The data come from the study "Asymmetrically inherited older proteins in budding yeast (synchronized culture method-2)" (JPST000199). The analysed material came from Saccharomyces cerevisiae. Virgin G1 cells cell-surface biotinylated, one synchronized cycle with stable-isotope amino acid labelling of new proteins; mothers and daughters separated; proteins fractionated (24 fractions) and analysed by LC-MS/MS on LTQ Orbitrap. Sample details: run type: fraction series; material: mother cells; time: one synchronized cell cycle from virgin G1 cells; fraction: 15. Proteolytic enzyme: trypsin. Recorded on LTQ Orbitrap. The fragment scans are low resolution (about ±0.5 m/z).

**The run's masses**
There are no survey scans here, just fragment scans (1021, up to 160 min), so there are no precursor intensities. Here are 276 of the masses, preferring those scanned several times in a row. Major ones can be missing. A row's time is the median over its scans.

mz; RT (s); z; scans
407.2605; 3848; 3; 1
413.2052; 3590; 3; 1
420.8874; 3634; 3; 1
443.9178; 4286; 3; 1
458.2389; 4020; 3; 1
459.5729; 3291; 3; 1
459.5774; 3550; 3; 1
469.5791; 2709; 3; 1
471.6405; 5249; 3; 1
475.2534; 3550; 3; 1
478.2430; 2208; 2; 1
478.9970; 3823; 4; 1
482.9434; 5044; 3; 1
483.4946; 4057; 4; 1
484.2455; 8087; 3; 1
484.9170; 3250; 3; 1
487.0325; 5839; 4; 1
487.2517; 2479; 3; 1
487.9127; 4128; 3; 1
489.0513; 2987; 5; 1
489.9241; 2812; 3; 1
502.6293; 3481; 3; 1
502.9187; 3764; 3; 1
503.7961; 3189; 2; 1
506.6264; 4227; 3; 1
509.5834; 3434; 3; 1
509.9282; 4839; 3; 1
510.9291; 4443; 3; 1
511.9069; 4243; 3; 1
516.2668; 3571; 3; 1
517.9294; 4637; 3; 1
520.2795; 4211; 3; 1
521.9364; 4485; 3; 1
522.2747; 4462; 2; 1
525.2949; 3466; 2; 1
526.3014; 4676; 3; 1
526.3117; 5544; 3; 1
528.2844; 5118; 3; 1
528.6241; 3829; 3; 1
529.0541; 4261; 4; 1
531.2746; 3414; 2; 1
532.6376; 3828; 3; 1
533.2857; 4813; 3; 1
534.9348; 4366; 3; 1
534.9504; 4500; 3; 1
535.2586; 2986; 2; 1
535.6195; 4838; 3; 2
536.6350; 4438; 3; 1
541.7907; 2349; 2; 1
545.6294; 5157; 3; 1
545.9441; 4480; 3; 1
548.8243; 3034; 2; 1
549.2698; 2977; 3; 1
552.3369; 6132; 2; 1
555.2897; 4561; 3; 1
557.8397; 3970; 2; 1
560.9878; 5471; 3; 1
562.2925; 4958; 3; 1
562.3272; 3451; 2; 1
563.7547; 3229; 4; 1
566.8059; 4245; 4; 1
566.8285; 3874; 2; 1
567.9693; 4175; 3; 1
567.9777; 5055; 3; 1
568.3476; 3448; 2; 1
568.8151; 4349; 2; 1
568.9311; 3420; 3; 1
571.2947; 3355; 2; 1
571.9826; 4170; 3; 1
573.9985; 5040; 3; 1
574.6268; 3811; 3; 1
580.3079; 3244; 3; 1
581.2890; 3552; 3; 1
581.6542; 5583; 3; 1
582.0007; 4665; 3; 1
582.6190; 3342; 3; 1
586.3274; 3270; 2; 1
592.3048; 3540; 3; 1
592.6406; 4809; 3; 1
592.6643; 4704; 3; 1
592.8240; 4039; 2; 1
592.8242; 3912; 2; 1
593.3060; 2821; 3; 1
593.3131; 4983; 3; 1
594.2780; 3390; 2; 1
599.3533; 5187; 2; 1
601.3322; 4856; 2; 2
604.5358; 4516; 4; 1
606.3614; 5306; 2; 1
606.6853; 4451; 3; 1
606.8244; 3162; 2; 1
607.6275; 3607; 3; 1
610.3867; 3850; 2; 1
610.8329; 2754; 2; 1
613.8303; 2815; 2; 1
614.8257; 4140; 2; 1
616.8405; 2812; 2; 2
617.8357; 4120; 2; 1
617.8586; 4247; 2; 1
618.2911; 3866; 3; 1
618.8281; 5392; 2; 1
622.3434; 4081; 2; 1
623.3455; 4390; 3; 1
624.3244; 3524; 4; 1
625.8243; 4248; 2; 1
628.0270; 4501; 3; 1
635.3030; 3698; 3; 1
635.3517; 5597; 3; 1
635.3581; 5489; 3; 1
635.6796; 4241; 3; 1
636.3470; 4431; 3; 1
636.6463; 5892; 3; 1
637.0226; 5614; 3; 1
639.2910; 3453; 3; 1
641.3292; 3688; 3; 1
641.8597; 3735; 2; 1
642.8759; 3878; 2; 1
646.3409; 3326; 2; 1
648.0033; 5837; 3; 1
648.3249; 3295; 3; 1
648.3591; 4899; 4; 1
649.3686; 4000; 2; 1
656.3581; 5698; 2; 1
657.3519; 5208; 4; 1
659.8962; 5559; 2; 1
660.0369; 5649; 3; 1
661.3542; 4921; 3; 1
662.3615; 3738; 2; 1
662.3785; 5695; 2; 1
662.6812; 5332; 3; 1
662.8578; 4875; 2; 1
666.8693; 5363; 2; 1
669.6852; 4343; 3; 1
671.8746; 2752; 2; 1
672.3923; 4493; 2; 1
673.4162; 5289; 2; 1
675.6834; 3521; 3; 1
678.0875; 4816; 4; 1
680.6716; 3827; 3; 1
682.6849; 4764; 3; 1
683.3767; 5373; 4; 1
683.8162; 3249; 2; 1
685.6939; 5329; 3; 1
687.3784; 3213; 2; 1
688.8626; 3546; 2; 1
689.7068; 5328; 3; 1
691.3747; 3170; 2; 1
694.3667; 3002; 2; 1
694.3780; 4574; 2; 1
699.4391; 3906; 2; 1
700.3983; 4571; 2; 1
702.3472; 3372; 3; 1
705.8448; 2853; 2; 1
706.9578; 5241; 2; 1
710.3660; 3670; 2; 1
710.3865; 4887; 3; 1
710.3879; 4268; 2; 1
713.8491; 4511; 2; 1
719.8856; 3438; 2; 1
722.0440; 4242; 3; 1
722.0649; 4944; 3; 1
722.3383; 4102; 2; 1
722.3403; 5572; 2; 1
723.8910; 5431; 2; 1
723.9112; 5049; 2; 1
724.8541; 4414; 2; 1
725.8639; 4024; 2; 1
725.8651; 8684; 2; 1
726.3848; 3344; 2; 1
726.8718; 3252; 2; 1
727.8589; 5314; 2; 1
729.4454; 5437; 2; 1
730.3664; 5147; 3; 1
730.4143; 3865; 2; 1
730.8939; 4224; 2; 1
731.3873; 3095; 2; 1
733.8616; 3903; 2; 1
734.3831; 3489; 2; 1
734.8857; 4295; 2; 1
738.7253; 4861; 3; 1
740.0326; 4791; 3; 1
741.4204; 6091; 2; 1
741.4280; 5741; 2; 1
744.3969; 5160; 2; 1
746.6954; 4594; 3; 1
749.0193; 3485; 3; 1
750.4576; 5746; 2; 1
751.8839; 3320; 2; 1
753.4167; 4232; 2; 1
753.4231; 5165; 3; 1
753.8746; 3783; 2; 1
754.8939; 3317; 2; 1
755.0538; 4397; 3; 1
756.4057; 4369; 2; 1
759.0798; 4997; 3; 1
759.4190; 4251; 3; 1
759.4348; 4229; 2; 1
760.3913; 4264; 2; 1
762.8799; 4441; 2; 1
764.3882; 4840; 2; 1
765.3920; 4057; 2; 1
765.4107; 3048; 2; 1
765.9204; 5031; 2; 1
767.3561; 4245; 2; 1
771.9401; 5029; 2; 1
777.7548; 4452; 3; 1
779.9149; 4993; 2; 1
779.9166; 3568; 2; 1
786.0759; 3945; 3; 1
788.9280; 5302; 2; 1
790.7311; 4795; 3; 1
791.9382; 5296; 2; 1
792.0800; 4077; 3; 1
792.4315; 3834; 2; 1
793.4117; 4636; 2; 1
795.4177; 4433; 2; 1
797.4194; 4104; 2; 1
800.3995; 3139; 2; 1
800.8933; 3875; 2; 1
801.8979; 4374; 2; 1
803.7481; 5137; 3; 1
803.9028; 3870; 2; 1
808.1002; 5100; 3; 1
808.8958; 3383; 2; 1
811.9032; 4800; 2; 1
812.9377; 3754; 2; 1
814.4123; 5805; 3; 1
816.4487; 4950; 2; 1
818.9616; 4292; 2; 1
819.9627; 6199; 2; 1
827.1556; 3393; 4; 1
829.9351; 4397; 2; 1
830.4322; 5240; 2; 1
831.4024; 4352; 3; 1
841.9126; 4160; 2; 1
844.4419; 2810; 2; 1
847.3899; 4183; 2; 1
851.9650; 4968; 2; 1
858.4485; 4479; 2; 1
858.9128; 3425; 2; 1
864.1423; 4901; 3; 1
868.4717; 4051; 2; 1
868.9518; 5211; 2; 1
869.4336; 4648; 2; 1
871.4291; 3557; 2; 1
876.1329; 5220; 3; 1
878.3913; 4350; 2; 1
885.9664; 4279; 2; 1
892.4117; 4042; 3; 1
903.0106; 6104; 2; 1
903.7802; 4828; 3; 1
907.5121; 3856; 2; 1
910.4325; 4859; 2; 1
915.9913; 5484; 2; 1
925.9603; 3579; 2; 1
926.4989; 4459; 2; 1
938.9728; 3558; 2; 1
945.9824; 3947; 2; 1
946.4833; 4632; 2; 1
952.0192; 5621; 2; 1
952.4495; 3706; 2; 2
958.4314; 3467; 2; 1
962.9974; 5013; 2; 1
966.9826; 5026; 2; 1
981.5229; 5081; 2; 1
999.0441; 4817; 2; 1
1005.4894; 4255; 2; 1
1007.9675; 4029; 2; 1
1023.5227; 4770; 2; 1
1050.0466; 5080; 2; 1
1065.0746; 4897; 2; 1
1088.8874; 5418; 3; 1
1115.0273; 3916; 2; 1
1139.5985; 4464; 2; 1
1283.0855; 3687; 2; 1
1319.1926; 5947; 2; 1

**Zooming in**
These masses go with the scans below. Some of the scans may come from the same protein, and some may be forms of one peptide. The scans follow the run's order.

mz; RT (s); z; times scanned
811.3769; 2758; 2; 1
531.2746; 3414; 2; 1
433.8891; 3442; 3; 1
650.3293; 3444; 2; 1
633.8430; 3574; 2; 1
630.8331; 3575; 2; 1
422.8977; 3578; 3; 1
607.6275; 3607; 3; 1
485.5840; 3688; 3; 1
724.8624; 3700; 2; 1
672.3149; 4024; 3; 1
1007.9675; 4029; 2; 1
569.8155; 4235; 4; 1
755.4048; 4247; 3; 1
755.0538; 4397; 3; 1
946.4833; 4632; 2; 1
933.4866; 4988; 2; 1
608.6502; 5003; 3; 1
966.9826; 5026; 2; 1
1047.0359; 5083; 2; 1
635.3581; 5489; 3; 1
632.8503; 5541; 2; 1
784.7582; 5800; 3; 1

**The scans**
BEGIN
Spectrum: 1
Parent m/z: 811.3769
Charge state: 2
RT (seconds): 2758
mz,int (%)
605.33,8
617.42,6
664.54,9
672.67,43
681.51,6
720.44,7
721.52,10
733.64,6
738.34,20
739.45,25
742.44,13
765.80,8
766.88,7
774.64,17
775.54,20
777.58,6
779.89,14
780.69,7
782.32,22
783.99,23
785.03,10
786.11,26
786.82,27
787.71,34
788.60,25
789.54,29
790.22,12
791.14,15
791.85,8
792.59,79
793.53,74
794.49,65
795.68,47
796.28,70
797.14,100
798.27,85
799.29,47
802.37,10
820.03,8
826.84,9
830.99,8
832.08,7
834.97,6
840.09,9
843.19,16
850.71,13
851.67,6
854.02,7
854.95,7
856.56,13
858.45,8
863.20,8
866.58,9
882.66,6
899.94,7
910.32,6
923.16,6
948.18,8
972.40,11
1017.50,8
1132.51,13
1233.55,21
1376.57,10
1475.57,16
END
Top hit: FIQTC[+57.0215]ETHNNMVK
ID confidence: very likely
What each peak is:
605.33: y5
617.42: y10++
681.51: y11++
738.34: b12++ or y12++
742.44: y6
802.37: parent-H2O++
843.19: y7
863.20: b7-NH3
972.40: y8
1017.50: b8
1132.51: y9
1233.55: y10
1376.57: b11
1475.57: b12

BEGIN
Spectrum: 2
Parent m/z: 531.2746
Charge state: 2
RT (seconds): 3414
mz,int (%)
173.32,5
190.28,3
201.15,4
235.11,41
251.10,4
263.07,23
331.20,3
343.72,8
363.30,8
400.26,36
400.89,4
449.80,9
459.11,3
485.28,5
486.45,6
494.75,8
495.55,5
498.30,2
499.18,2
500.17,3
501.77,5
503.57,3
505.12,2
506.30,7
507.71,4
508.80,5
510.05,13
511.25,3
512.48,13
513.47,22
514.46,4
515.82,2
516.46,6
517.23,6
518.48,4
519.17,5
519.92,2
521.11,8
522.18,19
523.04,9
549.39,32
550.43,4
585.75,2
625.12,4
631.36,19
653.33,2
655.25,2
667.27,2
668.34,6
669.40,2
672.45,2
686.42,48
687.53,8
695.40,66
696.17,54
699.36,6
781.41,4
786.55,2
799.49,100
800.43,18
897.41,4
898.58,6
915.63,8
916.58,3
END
Top hit: YVIHWSEK
ID confidence: near certain
What each peak is:
235.11: a2
263.07: b2
343.72: y5++
363.30: y3
400.26: y6++
449.80: y7++
513.47: b4
514.46: b4 M+1
522.18: parent-H2O++
549.39: y4
550.43: y4 M+1
668.34: y5-H2O
686.42: y5
687.53: y5 M+1
699.36: b5
781.41: y6-H2O
786.55: b6
799.49: y6
800.43: y6 M+1
898.58: y7
915.63: b7
916.58: b7 M+1

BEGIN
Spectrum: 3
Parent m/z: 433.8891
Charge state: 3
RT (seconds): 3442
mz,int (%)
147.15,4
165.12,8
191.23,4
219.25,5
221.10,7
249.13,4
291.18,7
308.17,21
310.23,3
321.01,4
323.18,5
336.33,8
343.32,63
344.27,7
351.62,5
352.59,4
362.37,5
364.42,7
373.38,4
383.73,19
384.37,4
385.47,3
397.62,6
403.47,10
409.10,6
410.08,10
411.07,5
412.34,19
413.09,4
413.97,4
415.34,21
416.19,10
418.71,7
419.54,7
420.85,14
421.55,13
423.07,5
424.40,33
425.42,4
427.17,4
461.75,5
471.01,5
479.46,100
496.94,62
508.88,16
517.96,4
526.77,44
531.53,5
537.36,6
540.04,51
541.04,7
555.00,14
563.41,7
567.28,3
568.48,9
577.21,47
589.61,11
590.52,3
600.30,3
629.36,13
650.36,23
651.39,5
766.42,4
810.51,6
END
Top hit: FC[+57.0215]IIHGNDPVK
ID confidence: near certain
What each peak is:
147.15: y1
308.17: b2
336.33: b5++
343.32: y3
383.73: y7++
479.46: b8++
496.94: y9++
568.48: b10-H2O++ or y10-NH3++
577.21: b10++ or y10++
629.36: y6
766.42: y7

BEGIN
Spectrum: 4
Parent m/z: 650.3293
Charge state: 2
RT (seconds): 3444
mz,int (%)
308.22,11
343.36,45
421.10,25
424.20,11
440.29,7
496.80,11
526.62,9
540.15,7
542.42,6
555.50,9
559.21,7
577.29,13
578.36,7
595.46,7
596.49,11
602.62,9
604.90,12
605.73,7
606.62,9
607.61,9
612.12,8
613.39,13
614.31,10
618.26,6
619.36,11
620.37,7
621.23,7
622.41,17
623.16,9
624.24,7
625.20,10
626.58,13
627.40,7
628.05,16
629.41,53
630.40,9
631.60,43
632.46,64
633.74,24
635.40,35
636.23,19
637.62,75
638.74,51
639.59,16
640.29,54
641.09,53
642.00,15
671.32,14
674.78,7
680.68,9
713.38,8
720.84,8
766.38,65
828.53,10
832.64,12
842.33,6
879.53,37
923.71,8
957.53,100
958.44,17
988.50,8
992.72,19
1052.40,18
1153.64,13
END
Same neutral mass as scan 3, in a different charge state and at about the same time. Shared peaks include scan 3's b2, y3, y6, y7 and y9++.
Top hit: FC[+57.0215]IIHGNDPVK
ID confidence: near certain
What each peak is:
308.22: b2
343.36: y3
421.10: b3
496.80: y9++
629.41: y6
630.40: y6 M+1
671.32: b5
766.38: y7
842.33: b7
879.53: y8
957.53: b8
958.44: b8 M+1
992.72: y9
1153.64: b10

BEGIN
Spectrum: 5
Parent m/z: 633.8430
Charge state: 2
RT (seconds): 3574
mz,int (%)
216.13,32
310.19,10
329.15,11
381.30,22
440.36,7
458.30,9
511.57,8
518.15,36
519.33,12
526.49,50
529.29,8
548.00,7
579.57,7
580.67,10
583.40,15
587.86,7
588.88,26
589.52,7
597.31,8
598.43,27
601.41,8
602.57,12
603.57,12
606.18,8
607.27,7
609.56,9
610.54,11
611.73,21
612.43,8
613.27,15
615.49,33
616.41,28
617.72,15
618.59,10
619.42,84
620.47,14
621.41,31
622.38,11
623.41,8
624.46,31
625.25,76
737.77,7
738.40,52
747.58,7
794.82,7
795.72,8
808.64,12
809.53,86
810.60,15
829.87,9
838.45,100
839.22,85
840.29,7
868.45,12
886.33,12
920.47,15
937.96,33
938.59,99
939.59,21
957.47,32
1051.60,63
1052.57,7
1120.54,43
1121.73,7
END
Top hit: TNIEALTHAYK[+6.0201]
ID confidence: near certain
What each peak is:
216.13: b2
329.15: b3
440.36: b4-H2O
458.30: b4
526.49: y9++
529.29: b5
583.40: y10++
738.40: y6
809.53: y7
810.60: y7 M+1
920.47: y8-H2O
938.59: y8
939.59: y8 M+1
1051.60: y9
1052.57: y9 M+1

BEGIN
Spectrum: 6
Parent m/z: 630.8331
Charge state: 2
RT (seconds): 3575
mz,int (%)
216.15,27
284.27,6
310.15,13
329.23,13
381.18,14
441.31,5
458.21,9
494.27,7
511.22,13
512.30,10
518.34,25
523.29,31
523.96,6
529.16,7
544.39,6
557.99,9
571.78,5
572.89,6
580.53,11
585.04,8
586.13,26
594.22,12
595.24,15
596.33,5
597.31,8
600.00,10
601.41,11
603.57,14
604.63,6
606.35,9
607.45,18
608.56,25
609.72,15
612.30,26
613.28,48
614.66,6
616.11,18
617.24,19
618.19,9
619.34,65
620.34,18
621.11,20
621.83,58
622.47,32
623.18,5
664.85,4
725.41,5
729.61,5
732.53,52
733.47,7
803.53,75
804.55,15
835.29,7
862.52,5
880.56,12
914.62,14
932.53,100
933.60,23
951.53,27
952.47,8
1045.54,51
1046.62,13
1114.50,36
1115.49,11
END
Relative to scan 5, this peptide measures about 6.02 Da lighter. The peaks in common include scan 5's b2, b3, b4 and b5. Shifted by that mass, divided by the ion's charge: that scan's y6 to 732.53, y7 to 803.53, y8 to 932.53, y9 to 1045.54, y9++ to 523.29.
Top hit: TNIEALTHAYK
ID confidence: near certain
What each peak is:
216.15: b2
310.15: y2
329.23: b3
381.18: y3
441.31: b4-NH3
458.21: b4
511.22: b5-H2O
518.34: y4
523.29: y9++
529.16: b5
557.99: b10++
580.53: y10++
619.34: y5
620.34: y5 M+1
621.83: parent-H2O++
725.41: b7-H2O
732.53: y6
733.47: y6 M+1
803.53: y7
804.55: y7 M+1
862.52: b8-H2O
880.56: b8
932.53: y8
933.60: y8 M+1
951.53: b9
952.47: b9 M+1
1045.54: y9
1046.62: y9 M+1
1114.50: b10
1115.49: b10 M+1

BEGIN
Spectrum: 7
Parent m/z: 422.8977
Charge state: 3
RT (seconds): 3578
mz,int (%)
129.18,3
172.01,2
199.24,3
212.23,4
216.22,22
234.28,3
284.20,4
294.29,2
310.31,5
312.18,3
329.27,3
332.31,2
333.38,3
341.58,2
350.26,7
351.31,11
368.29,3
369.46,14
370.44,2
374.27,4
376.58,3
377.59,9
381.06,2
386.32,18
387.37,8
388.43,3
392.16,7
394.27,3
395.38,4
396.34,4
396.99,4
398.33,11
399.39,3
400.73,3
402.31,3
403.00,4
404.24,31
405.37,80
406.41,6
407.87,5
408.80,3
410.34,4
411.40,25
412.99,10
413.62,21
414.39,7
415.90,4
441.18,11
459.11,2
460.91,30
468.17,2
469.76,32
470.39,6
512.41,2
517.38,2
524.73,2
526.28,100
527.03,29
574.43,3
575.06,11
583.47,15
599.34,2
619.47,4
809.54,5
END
Same neutral mass as scan 5, at another charge and at about the same time. Shared peaks include that scan's b2, b3, y7, y9++ and y10++.
Top hit: TNIEALTHAYK[+6.0201]
ID confidence: near certain
What each peak is:
216.22: b2
329.27: b3
351.31: y9+++
405.37: y7++
441.18: b4-NH3 or b8++
460.91: y8-H2O++
469.76: y8++
526.28: y9++
583.47: y10++
809.54: y7

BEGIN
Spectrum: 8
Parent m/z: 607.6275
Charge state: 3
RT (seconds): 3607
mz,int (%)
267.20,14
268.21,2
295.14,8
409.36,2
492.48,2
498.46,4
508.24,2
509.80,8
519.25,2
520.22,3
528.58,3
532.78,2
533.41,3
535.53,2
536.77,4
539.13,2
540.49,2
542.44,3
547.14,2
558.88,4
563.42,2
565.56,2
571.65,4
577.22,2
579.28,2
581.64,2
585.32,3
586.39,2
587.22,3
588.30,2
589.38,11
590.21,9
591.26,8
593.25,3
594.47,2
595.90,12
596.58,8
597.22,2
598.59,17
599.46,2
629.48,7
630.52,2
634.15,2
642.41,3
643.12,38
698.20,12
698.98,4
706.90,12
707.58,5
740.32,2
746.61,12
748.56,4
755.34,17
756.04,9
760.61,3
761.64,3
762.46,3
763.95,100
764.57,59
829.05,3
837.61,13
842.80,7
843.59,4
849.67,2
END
Top hit: FFNQGYNTTLSTHER[+6.0201]
ID confidence: near certain
What each peak is:
267.20: a2
295.14: b2
519.25: b4-H2O
520.22: b4-NH3
532.78: y9++
643.12: y11++
706.90: y12++
755.34: y13-NH3++ or y13-H2O++
763.95: y13++
837.61: y14++

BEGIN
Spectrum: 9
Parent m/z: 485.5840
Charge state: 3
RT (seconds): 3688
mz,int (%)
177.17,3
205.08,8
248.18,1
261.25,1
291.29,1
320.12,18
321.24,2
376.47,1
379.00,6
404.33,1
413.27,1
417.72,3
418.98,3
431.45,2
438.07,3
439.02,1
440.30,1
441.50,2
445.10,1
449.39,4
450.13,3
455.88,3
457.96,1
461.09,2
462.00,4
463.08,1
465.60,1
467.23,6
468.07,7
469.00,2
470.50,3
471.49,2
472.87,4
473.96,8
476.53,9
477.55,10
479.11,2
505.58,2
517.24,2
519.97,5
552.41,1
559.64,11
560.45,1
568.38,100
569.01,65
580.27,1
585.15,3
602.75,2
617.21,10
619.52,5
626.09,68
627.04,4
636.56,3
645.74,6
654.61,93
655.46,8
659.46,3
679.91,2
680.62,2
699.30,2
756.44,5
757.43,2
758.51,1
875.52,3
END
Top hit: FGDPYLHNTIGSK[+6.0201]
ID confidence: near certain
What each peak is:
177.17: a2
205.08: b2
320.12: b3
472.87: b8++
519.97: y9++
559.64: y10-H2O++ or y10-NH3++
568.38: y10++
617.21: y11-H2O++ or y11-NH3++
626.09: y11++
654.61: y12++
875.52: y8

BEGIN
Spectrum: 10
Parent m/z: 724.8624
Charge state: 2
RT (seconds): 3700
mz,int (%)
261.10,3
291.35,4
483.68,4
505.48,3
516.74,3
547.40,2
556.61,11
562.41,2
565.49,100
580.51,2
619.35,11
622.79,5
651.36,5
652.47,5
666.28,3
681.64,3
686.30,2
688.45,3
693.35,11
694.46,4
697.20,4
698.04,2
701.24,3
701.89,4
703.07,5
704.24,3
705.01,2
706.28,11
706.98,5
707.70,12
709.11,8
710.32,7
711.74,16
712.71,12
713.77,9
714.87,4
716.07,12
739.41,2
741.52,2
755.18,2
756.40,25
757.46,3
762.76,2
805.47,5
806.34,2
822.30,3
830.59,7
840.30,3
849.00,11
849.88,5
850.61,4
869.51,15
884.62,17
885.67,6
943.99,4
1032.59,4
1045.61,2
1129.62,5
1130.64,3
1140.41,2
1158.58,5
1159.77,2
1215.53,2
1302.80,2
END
Compared with scan 9, the neutral mass is about 6.02 Da lighter. Moved by the same mass, divided by the ion's charge: scan 9's y8 to 869.51, y10++ to 565.49, y11++ to 622.79, y12++ to 651.36.
Top hit: FGDPYLHNTIGSK
ID confidence: near certain
What each peak is:
556.61: y10-H2O++
565.49: y10++
619.35: y6
622.79: y11++
651.36: y12++
693.35: b6
694.46: b6 M+1
716.07: parent-H2O++
739.41: y7-NH3
756.40: y7
757.46: y7 M+1
869.51: y8
1032.59: y9
1045.61: b9
1129.62: y10
1158.58: b10
1159.77: b10 M+1
1215.53: b11

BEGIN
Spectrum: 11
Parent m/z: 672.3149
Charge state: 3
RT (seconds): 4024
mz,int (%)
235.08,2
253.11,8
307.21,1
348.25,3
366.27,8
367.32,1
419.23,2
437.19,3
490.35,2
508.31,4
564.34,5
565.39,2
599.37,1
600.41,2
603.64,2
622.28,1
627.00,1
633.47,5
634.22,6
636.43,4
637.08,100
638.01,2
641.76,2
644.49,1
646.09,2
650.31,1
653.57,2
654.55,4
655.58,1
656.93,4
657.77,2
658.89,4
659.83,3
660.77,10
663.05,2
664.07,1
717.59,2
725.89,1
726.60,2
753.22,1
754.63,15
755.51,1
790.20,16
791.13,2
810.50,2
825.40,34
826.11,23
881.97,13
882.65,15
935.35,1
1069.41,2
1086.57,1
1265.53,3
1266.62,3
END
Top hit: DHIAAGGKPVC[+57.0215]VMDAWC[+57.0215]K
ID confidence: near certain
What each peak is:
235.08: b2-H2O
253.11: b2
307.21: y2
348.25: b3-H2O
366.27: b3
367.32: b3 M+1
437.19: b4
508.31: b5
564.34: y4
603.64: b12++
633.47: y10++
660.77: b13-NH3++
726.60: b14++
754.63: y13++
790.20: y14++
810.50: y6
825.40: y15++
881.97: y16++
1265.53: y10

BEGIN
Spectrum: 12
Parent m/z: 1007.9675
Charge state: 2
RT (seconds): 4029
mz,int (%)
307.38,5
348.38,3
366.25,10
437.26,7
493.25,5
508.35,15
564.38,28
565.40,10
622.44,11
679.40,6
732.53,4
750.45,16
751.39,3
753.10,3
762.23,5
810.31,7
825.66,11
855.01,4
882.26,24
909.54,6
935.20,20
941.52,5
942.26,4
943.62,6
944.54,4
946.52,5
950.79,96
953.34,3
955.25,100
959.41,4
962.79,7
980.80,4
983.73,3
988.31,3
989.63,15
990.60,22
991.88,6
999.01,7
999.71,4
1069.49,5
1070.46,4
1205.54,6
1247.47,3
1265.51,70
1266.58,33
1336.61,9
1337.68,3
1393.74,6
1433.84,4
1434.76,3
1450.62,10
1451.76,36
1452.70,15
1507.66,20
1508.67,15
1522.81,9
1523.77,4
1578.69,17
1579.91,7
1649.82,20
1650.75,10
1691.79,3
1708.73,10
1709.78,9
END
The same neutral mass as scan 11, at another charge and at about the same time. The peaks in common include that scan's b4, b5, y2, y4, y6, y10, y15++ and y16++.
Top hit: DHIAAGGKPVC[+57.0215]VMDAWC[+57.0215]K
ID confidence: near certain
What each peak is:
307.38: y2
348.38: b3-H2O
366.25: b3
437.26: b4
493.25: y3
508.35: b5
564.38: y4
622.44: b7
679.40: y5
732.53: b8-H2O
750.45: b8
751.39: b8 M+1
810.31: y6
825.66: y15++
882.26: y16++
909.54: y7
935.20: b17++
946.52: b10
950.79: y17++
999.01: parent-H2O++
1069.49: y8
1070.46: y8 M+1
1205.54: b12
1247.47: y10-H2O
1265.51: y10
1266.58: y10 M+1
1336.61: b13
1337.68: b13 M+1
1393.74: y11
1450.62: y12
1451.76: b14
1452.70: b14 M+1
1507.66: y13
1508.67: y13 M+1
1522.81: b15
1523.77: b15 M+1
1578.69: y14
1649.82: y15
1650.75: y15 M+1
1691.79: b16-NH3
1708.73: b16
1709.78: b16 M+1

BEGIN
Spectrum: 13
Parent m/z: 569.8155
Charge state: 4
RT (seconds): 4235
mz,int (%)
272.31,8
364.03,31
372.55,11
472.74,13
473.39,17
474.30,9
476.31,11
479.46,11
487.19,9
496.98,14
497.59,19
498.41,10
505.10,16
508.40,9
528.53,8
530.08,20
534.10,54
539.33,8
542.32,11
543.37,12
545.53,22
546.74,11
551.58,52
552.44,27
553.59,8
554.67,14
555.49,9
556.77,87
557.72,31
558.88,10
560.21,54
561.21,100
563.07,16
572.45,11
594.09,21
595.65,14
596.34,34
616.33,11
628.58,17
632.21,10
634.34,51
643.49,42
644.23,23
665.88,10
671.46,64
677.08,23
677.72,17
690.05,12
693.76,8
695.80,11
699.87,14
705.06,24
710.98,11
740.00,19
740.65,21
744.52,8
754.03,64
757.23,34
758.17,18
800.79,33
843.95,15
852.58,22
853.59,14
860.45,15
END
Top hit: NFEATLESKLKEEEAALLIK
ID confidence: toss-up
What each peak is:
528.53: y14-H2O+++
628.58: y6
695.80: b12++
757.23: y7
758.17: y7 M+1
800.79: y14++
860.45: b15++

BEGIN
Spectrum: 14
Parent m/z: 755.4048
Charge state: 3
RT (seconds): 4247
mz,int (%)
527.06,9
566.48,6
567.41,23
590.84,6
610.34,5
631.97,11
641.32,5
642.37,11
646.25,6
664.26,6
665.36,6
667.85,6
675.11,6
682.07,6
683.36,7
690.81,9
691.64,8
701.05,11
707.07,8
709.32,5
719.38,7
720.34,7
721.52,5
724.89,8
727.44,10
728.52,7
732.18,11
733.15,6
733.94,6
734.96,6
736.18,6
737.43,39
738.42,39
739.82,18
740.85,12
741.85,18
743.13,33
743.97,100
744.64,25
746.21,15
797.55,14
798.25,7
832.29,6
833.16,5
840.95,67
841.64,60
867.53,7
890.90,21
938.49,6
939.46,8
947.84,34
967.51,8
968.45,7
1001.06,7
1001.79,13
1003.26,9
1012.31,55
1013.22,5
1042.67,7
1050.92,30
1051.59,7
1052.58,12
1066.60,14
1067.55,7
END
Top hit: QLENVSSNIVKNAEQHNLVK
ID confidence: near certain
What each peak is:
527.06: y9++
590.84: y10++
610.34: y5
797.55: y14++
840.95: y15++
867.53: y7
890.90: y16++
938.49: y8
947.84: y17++
967.51: b9-H2O
1003.26: y18-H2O++
1012.31: y18++
1052.58: y9
1066.60: b10-H2O
1067.55: b10-H2O M+1

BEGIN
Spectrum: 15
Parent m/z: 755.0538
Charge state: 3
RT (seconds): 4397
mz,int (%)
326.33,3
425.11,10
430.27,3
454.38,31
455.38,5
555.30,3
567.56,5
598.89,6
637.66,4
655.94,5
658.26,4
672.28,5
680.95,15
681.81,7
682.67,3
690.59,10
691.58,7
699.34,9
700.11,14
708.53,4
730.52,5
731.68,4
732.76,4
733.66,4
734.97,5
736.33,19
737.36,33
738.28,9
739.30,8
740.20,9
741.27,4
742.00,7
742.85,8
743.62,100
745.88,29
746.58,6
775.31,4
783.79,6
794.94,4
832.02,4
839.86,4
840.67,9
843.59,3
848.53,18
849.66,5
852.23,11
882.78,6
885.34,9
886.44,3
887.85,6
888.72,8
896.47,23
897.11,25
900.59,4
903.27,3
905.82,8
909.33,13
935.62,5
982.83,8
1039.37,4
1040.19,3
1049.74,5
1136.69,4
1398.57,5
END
Top hit: QGNFNNVESHSNSPALLPPLK
ID confidence: near certain
What each peak is:
425.11: y8++
430.27: b4-NH3
454.38: y4
455.38: y4 M+1
567.56: y5
637.66: y12++
658.26: b6-NH3
680.95: y13++
699.34: b13-H2O++
708.53: b13++
745.88: y14++
794.94: y15++
848.53: y8
849.66: y8 M+1
852.23: y16++
885.34: b8-H2O
896.47: b17-H2O++
909.33: y17++
935.62: y9
982.83: y18++
1049.74: y10
1136.69: y11

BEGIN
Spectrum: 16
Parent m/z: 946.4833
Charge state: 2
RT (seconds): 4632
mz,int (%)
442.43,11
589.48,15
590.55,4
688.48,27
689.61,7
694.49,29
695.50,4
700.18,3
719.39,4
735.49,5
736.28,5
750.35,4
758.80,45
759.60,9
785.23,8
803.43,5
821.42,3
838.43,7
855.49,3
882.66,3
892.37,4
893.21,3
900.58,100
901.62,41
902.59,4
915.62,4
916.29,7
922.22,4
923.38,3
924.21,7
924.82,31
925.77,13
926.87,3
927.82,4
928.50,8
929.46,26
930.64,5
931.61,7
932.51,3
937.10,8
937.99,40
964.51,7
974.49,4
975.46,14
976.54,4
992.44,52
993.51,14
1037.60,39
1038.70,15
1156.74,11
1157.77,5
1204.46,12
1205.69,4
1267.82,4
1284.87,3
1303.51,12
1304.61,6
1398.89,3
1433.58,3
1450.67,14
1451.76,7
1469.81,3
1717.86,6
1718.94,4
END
Top hit: YC[+57.0215]VANQLHPDVFPAVR[+6.0201]
ID confidence: long shot
What each peak is:
694.49: y6
695.50: y6 M+1
700.18: y12++
719.39: b6-NH3
735.49: y13++
785.23: y14++
821.42: a7
1156.74: y10
1157.77: y10 M+1
1267.82: y11-NH3
1284.87: y11
1398.89: y12
1469.81: y13

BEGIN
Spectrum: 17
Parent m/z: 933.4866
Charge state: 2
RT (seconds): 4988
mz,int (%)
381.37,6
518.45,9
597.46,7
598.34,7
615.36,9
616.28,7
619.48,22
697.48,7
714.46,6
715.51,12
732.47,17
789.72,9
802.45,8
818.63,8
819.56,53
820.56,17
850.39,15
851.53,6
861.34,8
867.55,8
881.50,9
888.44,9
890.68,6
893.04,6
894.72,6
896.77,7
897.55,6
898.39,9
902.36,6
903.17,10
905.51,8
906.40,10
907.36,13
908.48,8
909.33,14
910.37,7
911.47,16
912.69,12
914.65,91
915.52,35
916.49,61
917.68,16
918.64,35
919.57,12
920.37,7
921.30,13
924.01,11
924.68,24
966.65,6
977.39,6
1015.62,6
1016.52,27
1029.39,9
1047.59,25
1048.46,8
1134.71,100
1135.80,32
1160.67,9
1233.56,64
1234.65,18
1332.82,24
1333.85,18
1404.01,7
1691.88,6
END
Top hit: SSNSSAVVSIDSITHSLR[+6.0201]
ID confidence: near certain
What each peak is:
381.37: y3
518.45: y4
615.36: b7-H2O
619.48: y5
714.46: b8-H2O
715.51: y6-NH3 or b8-NH3
732.47: b8 or y6
789.72: y15++
819.56: y7
820.56: y7 M+1
924.68: parent-H2O++
1047.59: b11 or y9
1134.71: y10
1135.80: y10 M+1
1332.82: y12
1333.85: y12 M+1
1404.01: y13
1691.88: y16

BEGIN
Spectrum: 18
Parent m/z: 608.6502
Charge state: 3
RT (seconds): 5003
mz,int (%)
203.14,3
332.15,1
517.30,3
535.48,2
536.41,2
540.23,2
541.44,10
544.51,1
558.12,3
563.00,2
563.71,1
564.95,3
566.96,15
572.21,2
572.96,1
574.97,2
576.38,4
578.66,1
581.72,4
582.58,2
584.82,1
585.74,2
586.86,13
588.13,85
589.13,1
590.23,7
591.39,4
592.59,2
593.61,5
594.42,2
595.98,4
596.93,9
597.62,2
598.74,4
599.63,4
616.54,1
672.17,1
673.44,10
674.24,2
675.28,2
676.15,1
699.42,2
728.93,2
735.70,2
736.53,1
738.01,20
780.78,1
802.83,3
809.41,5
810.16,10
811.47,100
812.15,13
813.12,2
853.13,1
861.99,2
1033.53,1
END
Top hit: no reliable match

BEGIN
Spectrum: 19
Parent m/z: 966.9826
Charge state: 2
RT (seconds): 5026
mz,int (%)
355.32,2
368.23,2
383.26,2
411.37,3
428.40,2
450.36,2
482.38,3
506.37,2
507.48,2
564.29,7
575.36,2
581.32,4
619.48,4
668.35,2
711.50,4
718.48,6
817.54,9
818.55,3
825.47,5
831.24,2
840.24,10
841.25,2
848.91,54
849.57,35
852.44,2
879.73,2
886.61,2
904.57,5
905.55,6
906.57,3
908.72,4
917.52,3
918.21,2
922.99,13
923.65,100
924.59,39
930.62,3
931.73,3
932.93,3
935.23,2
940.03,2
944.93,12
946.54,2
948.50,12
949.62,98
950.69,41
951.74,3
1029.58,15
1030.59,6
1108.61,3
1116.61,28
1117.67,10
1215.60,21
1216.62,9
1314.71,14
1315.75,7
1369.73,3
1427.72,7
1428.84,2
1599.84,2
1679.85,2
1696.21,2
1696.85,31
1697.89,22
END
Top hit: VHPGDIVVSGFNFGTGSSR
ID confidence: near certain
What each peak is:
506.37: b5
564.29: y6
619.48: b6
711.50: y7
718.48: b7
817.54: b8
818.55: b8 M+1
825.47: y8
840.24: y17-H2O++
848.91: y17++
886.61: b9-H2O
904.57: b9
917.52: y18++
1029.58: y10
1030.59: y10 M+1
1108.61: b11
1116.61: y11
1117.67: y11 M+1
1215.60: y12
1216.62: y12 M+1
1314.71: y13
1315.75: y13 M+1
1369.73: b13
1427.72: y14
1428.84: y14 M+1
1599.84: y16
1679.85: y17-NH3
1696.85: y17
1697.89: y17 M+1

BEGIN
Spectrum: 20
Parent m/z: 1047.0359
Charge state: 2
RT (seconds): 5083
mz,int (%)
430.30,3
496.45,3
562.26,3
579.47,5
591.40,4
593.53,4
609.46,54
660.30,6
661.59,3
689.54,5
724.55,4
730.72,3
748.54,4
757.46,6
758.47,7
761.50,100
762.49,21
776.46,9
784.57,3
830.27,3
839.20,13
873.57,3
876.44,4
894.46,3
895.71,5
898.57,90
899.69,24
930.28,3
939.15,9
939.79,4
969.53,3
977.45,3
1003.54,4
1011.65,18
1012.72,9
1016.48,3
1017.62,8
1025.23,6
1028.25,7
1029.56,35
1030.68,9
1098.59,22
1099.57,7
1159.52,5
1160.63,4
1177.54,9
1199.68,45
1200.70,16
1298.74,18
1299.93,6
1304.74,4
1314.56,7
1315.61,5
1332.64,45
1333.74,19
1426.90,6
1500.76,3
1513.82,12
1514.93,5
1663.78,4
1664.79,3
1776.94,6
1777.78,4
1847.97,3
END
Top hit: SESIYSQVTSLHPAYIAAR
ID confidence: near certain
What each peak is:
430.30: y4
562.26: b5-H2O
757.46: y14++
761.50: y7
762.49: y7 M+1
839.20: y15++
876.44: b8-H2O
894.46: b8
895.71: y16++
898.57: y8
899.69: y8 M+1
939.15: y17++
977.45: b9-H2O
1003.54: y18++
1011.65: y9
1012.72: y9 M+1
1098.59: y10
1099.57: y10 M+1
1177.54: b11-H2O
1199.68: y11
1200.70: y11 M+1
1298.74: y12
1299.93: y12 M+1
1304.74: a12
1314.56: b12-H2O
1332.64: b12
1333.74: b12 M+1
1426.90: y13
1500.76: b14
1513.82: y14
1514.93: y14 M+1
1663.78: b15
1664.79: b15 M+1
1776.94: b16
1777.78: b16 M+1
1847.97: b17

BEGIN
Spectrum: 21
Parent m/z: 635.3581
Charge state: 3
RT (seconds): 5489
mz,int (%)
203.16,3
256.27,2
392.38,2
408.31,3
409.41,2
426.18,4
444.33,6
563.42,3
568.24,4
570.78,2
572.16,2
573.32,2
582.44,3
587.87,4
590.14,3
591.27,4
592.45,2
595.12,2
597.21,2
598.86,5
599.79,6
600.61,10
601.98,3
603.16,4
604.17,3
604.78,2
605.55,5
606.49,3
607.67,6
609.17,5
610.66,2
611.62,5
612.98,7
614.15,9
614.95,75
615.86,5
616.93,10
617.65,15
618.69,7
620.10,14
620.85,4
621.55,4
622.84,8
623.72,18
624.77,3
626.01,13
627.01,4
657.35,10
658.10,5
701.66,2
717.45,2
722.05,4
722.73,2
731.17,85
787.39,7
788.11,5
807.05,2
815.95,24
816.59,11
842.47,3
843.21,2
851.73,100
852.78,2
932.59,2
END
Top hit: TTAGIFPNGIVIDTLHTK[+6.0201]
ID confidence: very likely
What each peak is:
203.16: b2
444.33: b5
573.32: b6-H2O
591.27: b6
592.45: b6 M+1
657.35: y12++
731.17: y13++
815.95: y15++
851.73: y16++
932.59: y8

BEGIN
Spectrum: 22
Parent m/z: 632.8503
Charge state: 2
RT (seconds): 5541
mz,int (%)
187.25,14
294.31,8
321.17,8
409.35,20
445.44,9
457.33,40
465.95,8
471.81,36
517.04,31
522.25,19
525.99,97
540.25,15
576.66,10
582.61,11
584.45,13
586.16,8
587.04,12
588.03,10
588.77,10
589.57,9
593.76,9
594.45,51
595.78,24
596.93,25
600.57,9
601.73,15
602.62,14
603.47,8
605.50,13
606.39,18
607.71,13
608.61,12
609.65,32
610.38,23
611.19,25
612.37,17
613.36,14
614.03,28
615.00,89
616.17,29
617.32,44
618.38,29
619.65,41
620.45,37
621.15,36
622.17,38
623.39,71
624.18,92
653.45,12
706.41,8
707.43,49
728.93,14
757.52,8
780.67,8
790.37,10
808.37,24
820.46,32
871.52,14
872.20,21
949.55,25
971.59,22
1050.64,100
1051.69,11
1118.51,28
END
Top hit: TLTEILHYFK
ID confidence: near certain
What each peak is:
187.25: a2
294.31: y2
445.44: b4
457.33: y3
525.99: y8++
540.25: b5-H2O
582.61: y9++
594.45: y4
624.18: parent-H2O++
653.45: b6-H2O
707.43: y5
790.37: b7-H2O
808.37: b7
820.46: y6
949.55: y7
971.59: b8
1050.64: y8
1051.69: y8 M+1
1118.51: b9

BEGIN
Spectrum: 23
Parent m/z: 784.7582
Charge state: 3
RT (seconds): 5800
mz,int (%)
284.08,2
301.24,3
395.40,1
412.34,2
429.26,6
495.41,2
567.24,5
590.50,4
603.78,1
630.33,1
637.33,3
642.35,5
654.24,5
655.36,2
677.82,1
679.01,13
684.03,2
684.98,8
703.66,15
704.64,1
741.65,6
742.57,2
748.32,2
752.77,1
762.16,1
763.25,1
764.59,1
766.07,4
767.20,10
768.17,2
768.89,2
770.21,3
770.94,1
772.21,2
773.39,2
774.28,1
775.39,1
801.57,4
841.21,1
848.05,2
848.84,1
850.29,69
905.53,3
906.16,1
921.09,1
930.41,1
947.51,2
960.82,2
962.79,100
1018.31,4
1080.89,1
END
Top hit: WNQPQPPVPEPIAHLFPPGPK[+6.0201]
ID confidence: very likely
What each peak is:
284.08: b2-NH3
301.24: b2
412.34: b3-NH3
429.26: b3
567.24: y16+++
590.50: y11++
637.33: b5-NH3
642.35: y18+++
654.24: b5
655.36: b5 M+1
679.01: y19-H2O+++
684.98: y19+++
703.66: y13++
801.57: y15++
850.29: y16++
947.51: b8
962.79: y18++

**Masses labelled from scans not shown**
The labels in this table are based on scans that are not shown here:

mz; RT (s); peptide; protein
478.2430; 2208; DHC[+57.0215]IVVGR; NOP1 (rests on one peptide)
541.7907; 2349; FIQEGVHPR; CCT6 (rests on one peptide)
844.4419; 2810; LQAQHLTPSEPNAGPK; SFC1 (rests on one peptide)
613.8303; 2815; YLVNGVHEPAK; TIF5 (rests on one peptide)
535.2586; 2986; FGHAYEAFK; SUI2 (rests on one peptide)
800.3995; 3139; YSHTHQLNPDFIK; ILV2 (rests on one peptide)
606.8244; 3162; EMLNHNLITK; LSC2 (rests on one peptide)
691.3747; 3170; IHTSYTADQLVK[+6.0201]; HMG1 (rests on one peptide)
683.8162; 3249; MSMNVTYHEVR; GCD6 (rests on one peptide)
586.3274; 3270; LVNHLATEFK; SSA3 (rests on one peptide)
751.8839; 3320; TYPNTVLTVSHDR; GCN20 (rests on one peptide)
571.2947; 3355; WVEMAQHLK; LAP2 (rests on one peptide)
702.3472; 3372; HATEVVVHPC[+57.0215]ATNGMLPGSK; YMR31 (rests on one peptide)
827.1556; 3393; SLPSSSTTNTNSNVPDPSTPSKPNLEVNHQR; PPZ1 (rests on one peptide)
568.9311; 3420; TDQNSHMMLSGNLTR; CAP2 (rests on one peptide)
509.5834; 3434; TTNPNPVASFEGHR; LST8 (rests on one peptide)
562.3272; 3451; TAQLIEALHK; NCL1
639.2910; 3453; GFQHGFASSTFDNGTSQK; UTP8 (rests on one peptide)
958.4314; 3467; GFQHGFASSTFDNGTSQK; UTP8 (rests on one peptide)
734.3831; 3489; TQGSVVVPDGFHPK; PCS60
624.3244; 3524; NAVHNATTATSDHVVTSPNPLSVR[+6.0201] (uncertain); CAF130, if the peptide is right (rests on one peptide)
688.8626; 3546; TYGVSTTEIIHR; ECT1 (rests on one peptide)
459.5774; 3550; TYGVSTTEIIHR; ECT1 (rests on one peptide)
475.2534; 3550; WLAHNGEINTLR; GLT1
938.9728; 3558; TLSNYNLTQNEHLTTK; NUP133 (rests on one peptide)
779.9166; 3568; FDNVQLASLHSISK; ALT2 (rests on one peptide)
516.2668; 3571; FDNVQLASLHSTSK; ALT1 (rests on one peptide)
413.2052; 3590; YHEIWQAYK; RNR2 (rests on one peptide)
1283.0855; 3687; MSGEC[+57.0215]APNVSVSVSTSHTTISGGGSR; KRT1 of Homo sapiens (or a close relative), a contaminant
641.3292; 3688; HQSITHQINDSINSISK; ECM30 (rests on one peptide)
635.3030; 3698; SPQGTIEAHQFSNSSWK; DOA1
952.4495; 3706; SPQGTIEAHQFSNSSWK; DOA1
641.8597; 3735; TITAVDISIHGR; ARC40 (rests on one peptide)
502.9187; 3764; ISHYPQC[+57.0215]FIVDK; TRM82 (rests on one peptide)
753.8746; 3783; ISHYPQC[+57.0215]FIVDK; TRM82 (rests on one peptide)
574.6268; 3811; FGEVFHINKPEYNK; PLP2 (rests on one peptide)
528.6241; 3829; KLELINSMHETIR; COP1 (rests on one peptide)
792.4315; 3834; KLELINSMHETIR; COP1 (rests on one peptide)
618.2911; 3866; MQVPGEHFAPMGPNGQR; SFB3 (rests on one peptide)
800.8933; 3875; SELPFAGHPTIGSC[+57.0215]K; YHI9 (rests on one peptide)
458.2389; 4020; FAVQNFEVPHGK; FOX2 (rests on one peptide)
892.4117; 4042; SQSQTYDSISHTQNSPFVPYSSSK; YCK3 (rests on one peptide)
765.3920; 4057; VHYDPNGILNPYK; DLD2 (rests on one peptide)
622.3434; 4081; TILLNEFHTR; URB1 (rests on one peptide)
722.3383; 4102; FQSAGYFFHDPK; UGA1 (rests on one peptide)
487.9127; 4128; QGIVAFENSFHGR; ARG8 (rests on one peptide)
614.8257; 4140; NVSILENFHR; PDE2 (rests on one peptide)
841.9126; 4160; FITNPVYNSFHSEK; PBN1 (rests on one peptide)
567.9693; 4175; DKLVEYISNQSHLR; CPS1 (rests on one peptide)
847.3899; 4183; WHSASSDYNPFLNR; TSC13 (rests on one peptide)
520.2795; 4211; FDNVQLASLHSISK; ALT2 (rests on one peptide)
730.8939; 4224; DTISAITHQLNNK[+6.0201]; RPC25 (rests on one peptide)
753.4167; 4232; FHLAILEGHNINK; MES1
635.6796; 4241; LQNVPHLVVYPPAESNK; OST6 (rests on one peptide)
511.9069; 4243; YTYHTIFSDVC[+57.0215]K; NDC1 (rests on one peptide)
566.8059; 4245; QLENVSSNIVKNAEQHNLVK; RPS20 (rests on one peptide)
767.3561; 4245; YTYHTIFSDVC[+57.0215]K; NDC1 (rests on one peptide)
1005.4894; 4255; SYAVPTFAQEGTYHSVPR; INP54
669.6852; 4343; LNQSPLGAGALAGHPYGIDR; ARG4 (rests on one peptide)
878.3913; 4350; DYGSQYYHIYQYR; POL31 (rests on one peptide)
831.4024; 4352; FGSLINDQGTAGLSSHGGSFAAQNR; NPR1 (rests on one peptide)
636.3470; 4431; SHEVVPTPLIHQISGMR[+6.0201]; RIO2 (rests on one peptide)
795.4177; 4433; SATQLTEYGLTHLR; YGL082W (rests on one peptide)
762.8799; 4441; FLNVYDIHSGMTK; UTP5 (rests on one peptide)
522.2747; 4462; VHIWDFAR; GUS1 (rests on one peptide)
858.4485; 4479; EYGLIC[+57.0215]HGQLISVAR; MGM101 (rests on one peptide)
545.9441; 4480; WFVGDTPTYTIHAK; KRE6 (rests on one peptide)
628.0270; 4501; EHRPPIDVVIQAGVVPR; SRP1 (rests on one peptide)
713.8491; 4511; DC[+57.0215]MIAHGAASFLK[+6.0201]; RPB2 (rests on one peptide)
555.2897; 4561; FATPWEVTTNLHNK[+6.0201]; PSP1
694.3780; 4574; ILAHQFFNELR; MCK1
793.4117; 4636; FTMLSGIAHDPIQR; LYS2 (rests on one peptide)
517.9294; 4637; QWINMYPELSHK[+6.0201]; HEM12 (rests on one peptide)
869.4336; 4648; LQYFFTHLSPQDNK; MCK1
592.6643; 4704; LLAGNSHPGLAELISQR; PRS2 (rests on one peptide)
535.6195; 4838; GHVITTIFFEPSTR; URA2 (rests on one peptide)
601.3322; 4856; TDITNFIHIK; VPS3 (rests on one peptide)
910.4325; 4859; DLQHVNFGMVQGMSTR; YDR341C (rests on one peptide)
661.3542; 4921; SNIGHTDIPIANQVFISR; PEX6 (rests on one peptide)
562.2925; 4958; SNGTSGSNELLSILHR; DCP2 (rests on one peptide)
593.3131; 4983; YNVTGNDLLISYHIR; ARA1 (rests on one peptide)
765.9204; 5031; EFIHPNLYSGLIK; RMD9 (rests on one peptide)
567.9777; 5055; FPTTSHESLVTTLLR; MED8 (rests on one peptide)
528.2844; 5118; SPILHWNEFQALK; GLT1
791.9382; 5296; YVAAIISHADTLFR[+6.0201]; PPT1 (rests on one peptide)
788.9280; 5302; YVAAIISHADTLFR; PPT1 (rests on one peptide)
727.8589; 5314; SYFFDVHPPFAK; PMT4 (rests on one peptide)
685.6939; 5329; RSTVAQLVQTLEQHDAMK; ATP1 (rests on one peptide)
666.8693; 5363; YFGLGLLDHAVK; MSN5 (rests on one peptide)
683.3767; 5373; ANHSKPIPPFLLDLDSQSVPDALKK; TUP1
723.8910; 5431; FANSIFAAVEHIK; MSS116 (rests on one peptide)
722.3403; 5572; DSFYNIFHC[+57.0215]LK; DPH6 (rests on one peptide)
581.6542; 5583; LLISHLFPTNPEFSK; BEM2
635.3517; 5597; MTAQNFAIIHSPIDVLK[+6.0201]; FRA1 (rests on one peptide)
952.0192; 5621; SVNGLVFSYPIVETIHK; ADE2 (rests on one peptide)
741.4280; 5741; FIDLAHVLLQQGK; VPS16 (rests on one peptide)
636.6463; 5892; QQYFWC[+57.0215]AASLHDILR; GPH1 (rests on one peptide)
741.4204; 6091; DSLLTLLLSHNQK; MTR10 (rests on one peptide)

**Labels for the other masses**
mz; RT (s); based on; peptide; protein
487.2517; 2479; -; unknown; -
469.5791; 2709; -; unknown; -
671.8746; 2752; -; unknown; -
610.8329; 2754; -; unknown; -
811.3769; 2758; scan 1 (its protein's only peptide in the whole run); FIQTC[+57.0215]ETHNNMVK; YAT2 (rests on one peptide)
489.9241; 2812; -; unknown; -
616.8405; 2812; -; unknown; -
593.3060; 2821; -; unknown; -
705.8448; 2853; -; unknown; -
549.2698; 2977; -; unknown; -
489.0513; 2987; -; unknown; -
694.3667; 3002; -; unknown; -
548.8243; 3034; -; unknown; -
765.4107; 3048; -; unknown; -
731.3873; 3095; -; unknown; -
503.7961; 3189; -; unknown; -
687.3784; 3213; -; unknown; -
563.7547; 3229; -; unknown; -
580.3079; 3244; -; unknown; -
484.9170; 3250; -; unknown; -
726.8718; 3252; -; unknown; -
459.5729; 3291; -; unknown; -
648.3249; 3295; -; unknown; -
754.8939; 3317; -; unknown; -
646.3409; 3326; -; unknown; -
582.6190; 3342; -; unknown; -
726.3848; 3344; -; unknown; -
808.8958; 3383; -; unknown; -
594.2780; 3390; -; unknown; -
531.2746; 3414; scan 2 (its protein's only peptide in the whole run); YVIHWSEK; CCT3 (rests on one peptide)
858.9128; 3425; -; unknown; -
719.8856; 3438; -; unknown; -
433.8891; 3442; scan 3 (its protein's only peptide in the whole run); FC[+57.0215]IIHGNDPVK; EMI1 (rests on one peptide)
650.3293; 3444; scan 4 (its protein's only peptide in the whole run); FC[+57.0215]IIHGNDPVK; EMI1 (rests on one peptide)
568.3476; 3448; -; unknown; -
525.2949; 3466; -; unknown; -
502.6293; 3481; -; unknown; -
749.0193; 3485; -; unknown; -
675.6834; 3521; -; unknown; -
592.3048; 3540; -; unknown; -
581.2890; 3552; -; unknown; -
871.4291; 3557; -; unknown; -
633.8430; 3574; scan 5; TNIEALTHAYK[+6.0201]; IPI3
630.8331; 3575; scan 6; TNIEALTHAYK; IPI3
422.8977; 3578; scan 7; TNIEALTHAYK[+6.0201]; IPI3
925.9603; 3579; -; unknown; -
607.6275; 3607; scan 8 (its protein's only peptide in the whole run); FFNQGYNTTLSTHER[+6.0201]; KSP1 (rests on one peptide)
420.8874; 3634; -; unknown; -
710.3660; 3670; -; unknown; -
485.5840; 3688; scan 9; FGDPYLHNTIGSK[+6.0201]; GET4
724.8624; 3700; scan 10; FGDPYLHNTIGSK; GET4
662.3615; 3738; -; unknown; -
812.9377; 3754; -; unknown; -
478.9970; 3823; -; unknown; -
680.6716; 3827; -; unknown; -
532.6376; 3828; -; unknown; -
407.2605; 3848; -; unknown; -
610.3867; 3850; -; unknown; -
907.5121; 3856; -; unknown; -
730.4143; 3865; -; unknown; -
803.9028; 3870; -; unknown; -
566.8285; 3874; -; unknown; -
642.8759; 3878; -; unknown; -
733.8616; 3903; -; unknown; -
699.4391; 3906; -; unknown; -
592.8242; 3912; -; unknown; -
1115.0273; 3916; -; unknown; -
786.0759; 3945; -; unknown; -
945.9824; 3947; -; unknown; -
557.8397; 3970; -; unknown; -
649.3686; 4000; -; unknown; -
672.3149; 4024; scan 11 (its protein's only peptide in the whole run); DHIAAGGKPVC[+57.0215]VMDAWC[+57.0215]K; ERG5 (rests on one peptide)
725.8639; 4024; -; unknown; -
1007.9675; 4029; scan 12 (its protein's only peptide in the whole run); DHIAAGGKPVC[+57.0215]VMDAWC[+57.0215]K; ERG5 (rests on one peptide)
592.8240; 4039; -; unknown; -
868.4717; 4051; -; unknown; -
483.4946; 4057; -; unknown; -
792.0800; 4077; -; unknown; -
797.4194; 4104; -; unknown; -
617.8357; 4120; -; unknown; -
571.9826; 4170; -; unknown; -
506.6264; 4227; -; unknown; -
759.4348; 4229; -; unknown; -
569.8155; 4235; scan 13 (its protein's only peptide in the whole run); NFEATLESKLKEEEAALLIK (uncertain); ESC2, if the peptide is right (rests on one peptide)
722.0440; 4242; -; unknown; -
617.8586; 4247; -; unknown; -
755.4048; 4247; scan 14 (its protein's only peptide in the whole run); QLENVSSNIVKNAEQHNLVK; RPS20 (rests on one peptide)
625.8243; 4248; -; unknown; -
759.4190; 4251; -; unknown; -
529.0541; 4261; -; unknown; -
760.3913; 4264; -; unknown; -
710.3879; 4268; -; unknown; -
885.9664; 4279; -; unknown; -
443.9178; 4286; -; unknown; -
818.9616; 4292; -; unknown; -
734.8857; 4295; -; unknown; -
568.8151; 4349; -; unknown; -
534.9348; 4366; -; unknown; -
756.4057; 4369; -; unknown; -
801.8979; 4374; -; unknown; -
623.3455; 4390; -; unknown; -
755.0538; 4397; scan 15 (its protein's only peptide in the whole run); QGNFNNVESHSNSPALLPPLK; EXO84 (rests on one peptide)
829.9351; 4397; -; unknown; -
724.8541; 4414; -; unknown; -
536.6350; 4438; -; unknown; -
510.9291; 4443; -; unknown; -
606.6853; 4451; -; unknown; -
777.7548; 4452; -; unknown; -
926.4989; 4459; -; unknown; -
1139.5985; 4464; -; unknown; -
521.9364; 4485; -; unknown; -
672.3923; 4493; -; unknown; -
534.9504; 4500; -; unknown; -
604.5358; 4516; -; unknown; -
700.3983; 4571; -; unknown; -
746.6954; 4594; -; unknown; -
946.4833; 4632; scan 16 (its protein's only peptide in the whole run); YC[+57.0215]VANQLHPDVFPAVR[+6.0201] (only a guess); DPL1, if the peptide is right (rests on one peptide)
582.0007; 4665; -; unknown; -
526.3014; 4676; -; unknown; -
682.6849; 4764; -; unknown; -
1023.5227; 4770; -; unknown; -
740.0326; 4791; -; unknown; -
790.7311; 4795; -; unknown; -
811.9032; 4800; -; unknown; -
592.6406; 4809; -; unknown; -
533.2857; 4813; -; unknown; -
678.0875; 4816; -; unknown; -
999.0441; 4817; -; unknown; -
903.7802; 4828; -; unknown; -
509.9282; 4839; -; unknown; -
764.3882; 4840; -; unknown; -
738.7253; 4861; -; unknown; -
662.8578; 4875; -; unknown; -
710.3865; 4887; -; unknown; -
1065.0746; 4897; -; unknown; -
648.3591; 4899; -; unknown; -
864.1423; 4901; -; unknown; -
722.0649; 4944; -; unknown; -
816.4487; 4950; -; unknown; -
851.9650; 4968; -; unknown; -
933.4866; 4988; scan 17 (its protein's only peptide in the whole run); SSNSSAVVSIDSITHSLR[+6.0201]; ECM3 (rests on one peptide)
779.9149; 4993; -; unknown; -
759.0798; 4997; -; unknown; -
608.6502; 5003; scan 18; unknown; -
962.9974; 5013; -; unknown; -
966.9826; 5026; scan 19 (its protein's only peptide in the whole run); VHPGDIVVSGFNFGTGSSR; LYS4 (rests on one peptide)
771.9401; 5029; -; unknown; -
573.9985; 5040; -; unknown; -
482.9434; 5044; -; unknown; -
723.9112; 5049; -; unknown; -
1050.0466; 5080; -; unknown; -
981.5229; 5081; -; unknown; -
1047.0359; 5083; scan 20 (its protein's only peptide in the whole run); SESIYSQVTSLHPAYIAAR; CTR9 (rests on one peptide)
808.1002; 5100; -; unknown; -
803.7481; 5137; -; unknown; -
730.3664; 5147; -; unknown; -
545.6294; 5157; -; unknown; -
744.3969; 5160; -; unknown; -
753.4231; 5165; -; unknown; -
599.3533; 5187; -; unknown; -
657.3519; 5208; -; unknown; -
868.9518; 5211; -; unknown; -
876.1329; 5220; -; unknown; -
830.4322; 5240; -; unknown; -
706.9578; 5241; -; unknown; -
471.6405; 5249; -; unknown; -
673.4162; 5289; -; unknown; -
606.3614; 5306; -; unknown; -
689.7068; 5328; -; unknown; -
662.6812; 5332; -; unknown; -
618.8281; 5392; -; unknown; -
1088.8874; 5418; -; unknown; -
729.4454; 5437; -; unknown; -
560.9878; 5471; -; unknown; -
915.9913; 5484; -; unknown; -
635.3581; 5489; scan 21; TTAGIFPNGIVIDTLHTK[+6.0201]; YSP2
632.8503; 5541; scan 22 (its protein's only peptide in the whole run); TLTEILHYFK; RQC2 (rests on one peptide)
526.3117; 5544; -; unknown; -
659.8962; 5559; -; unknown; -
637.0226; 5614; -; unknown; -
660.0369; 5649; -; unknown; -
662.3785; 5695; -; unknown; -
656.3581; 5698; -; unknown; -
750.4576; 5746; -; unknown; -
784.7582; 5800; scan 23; WNQPQPPVPEPIAHLFPPGPK[+6.0201]; SPF1
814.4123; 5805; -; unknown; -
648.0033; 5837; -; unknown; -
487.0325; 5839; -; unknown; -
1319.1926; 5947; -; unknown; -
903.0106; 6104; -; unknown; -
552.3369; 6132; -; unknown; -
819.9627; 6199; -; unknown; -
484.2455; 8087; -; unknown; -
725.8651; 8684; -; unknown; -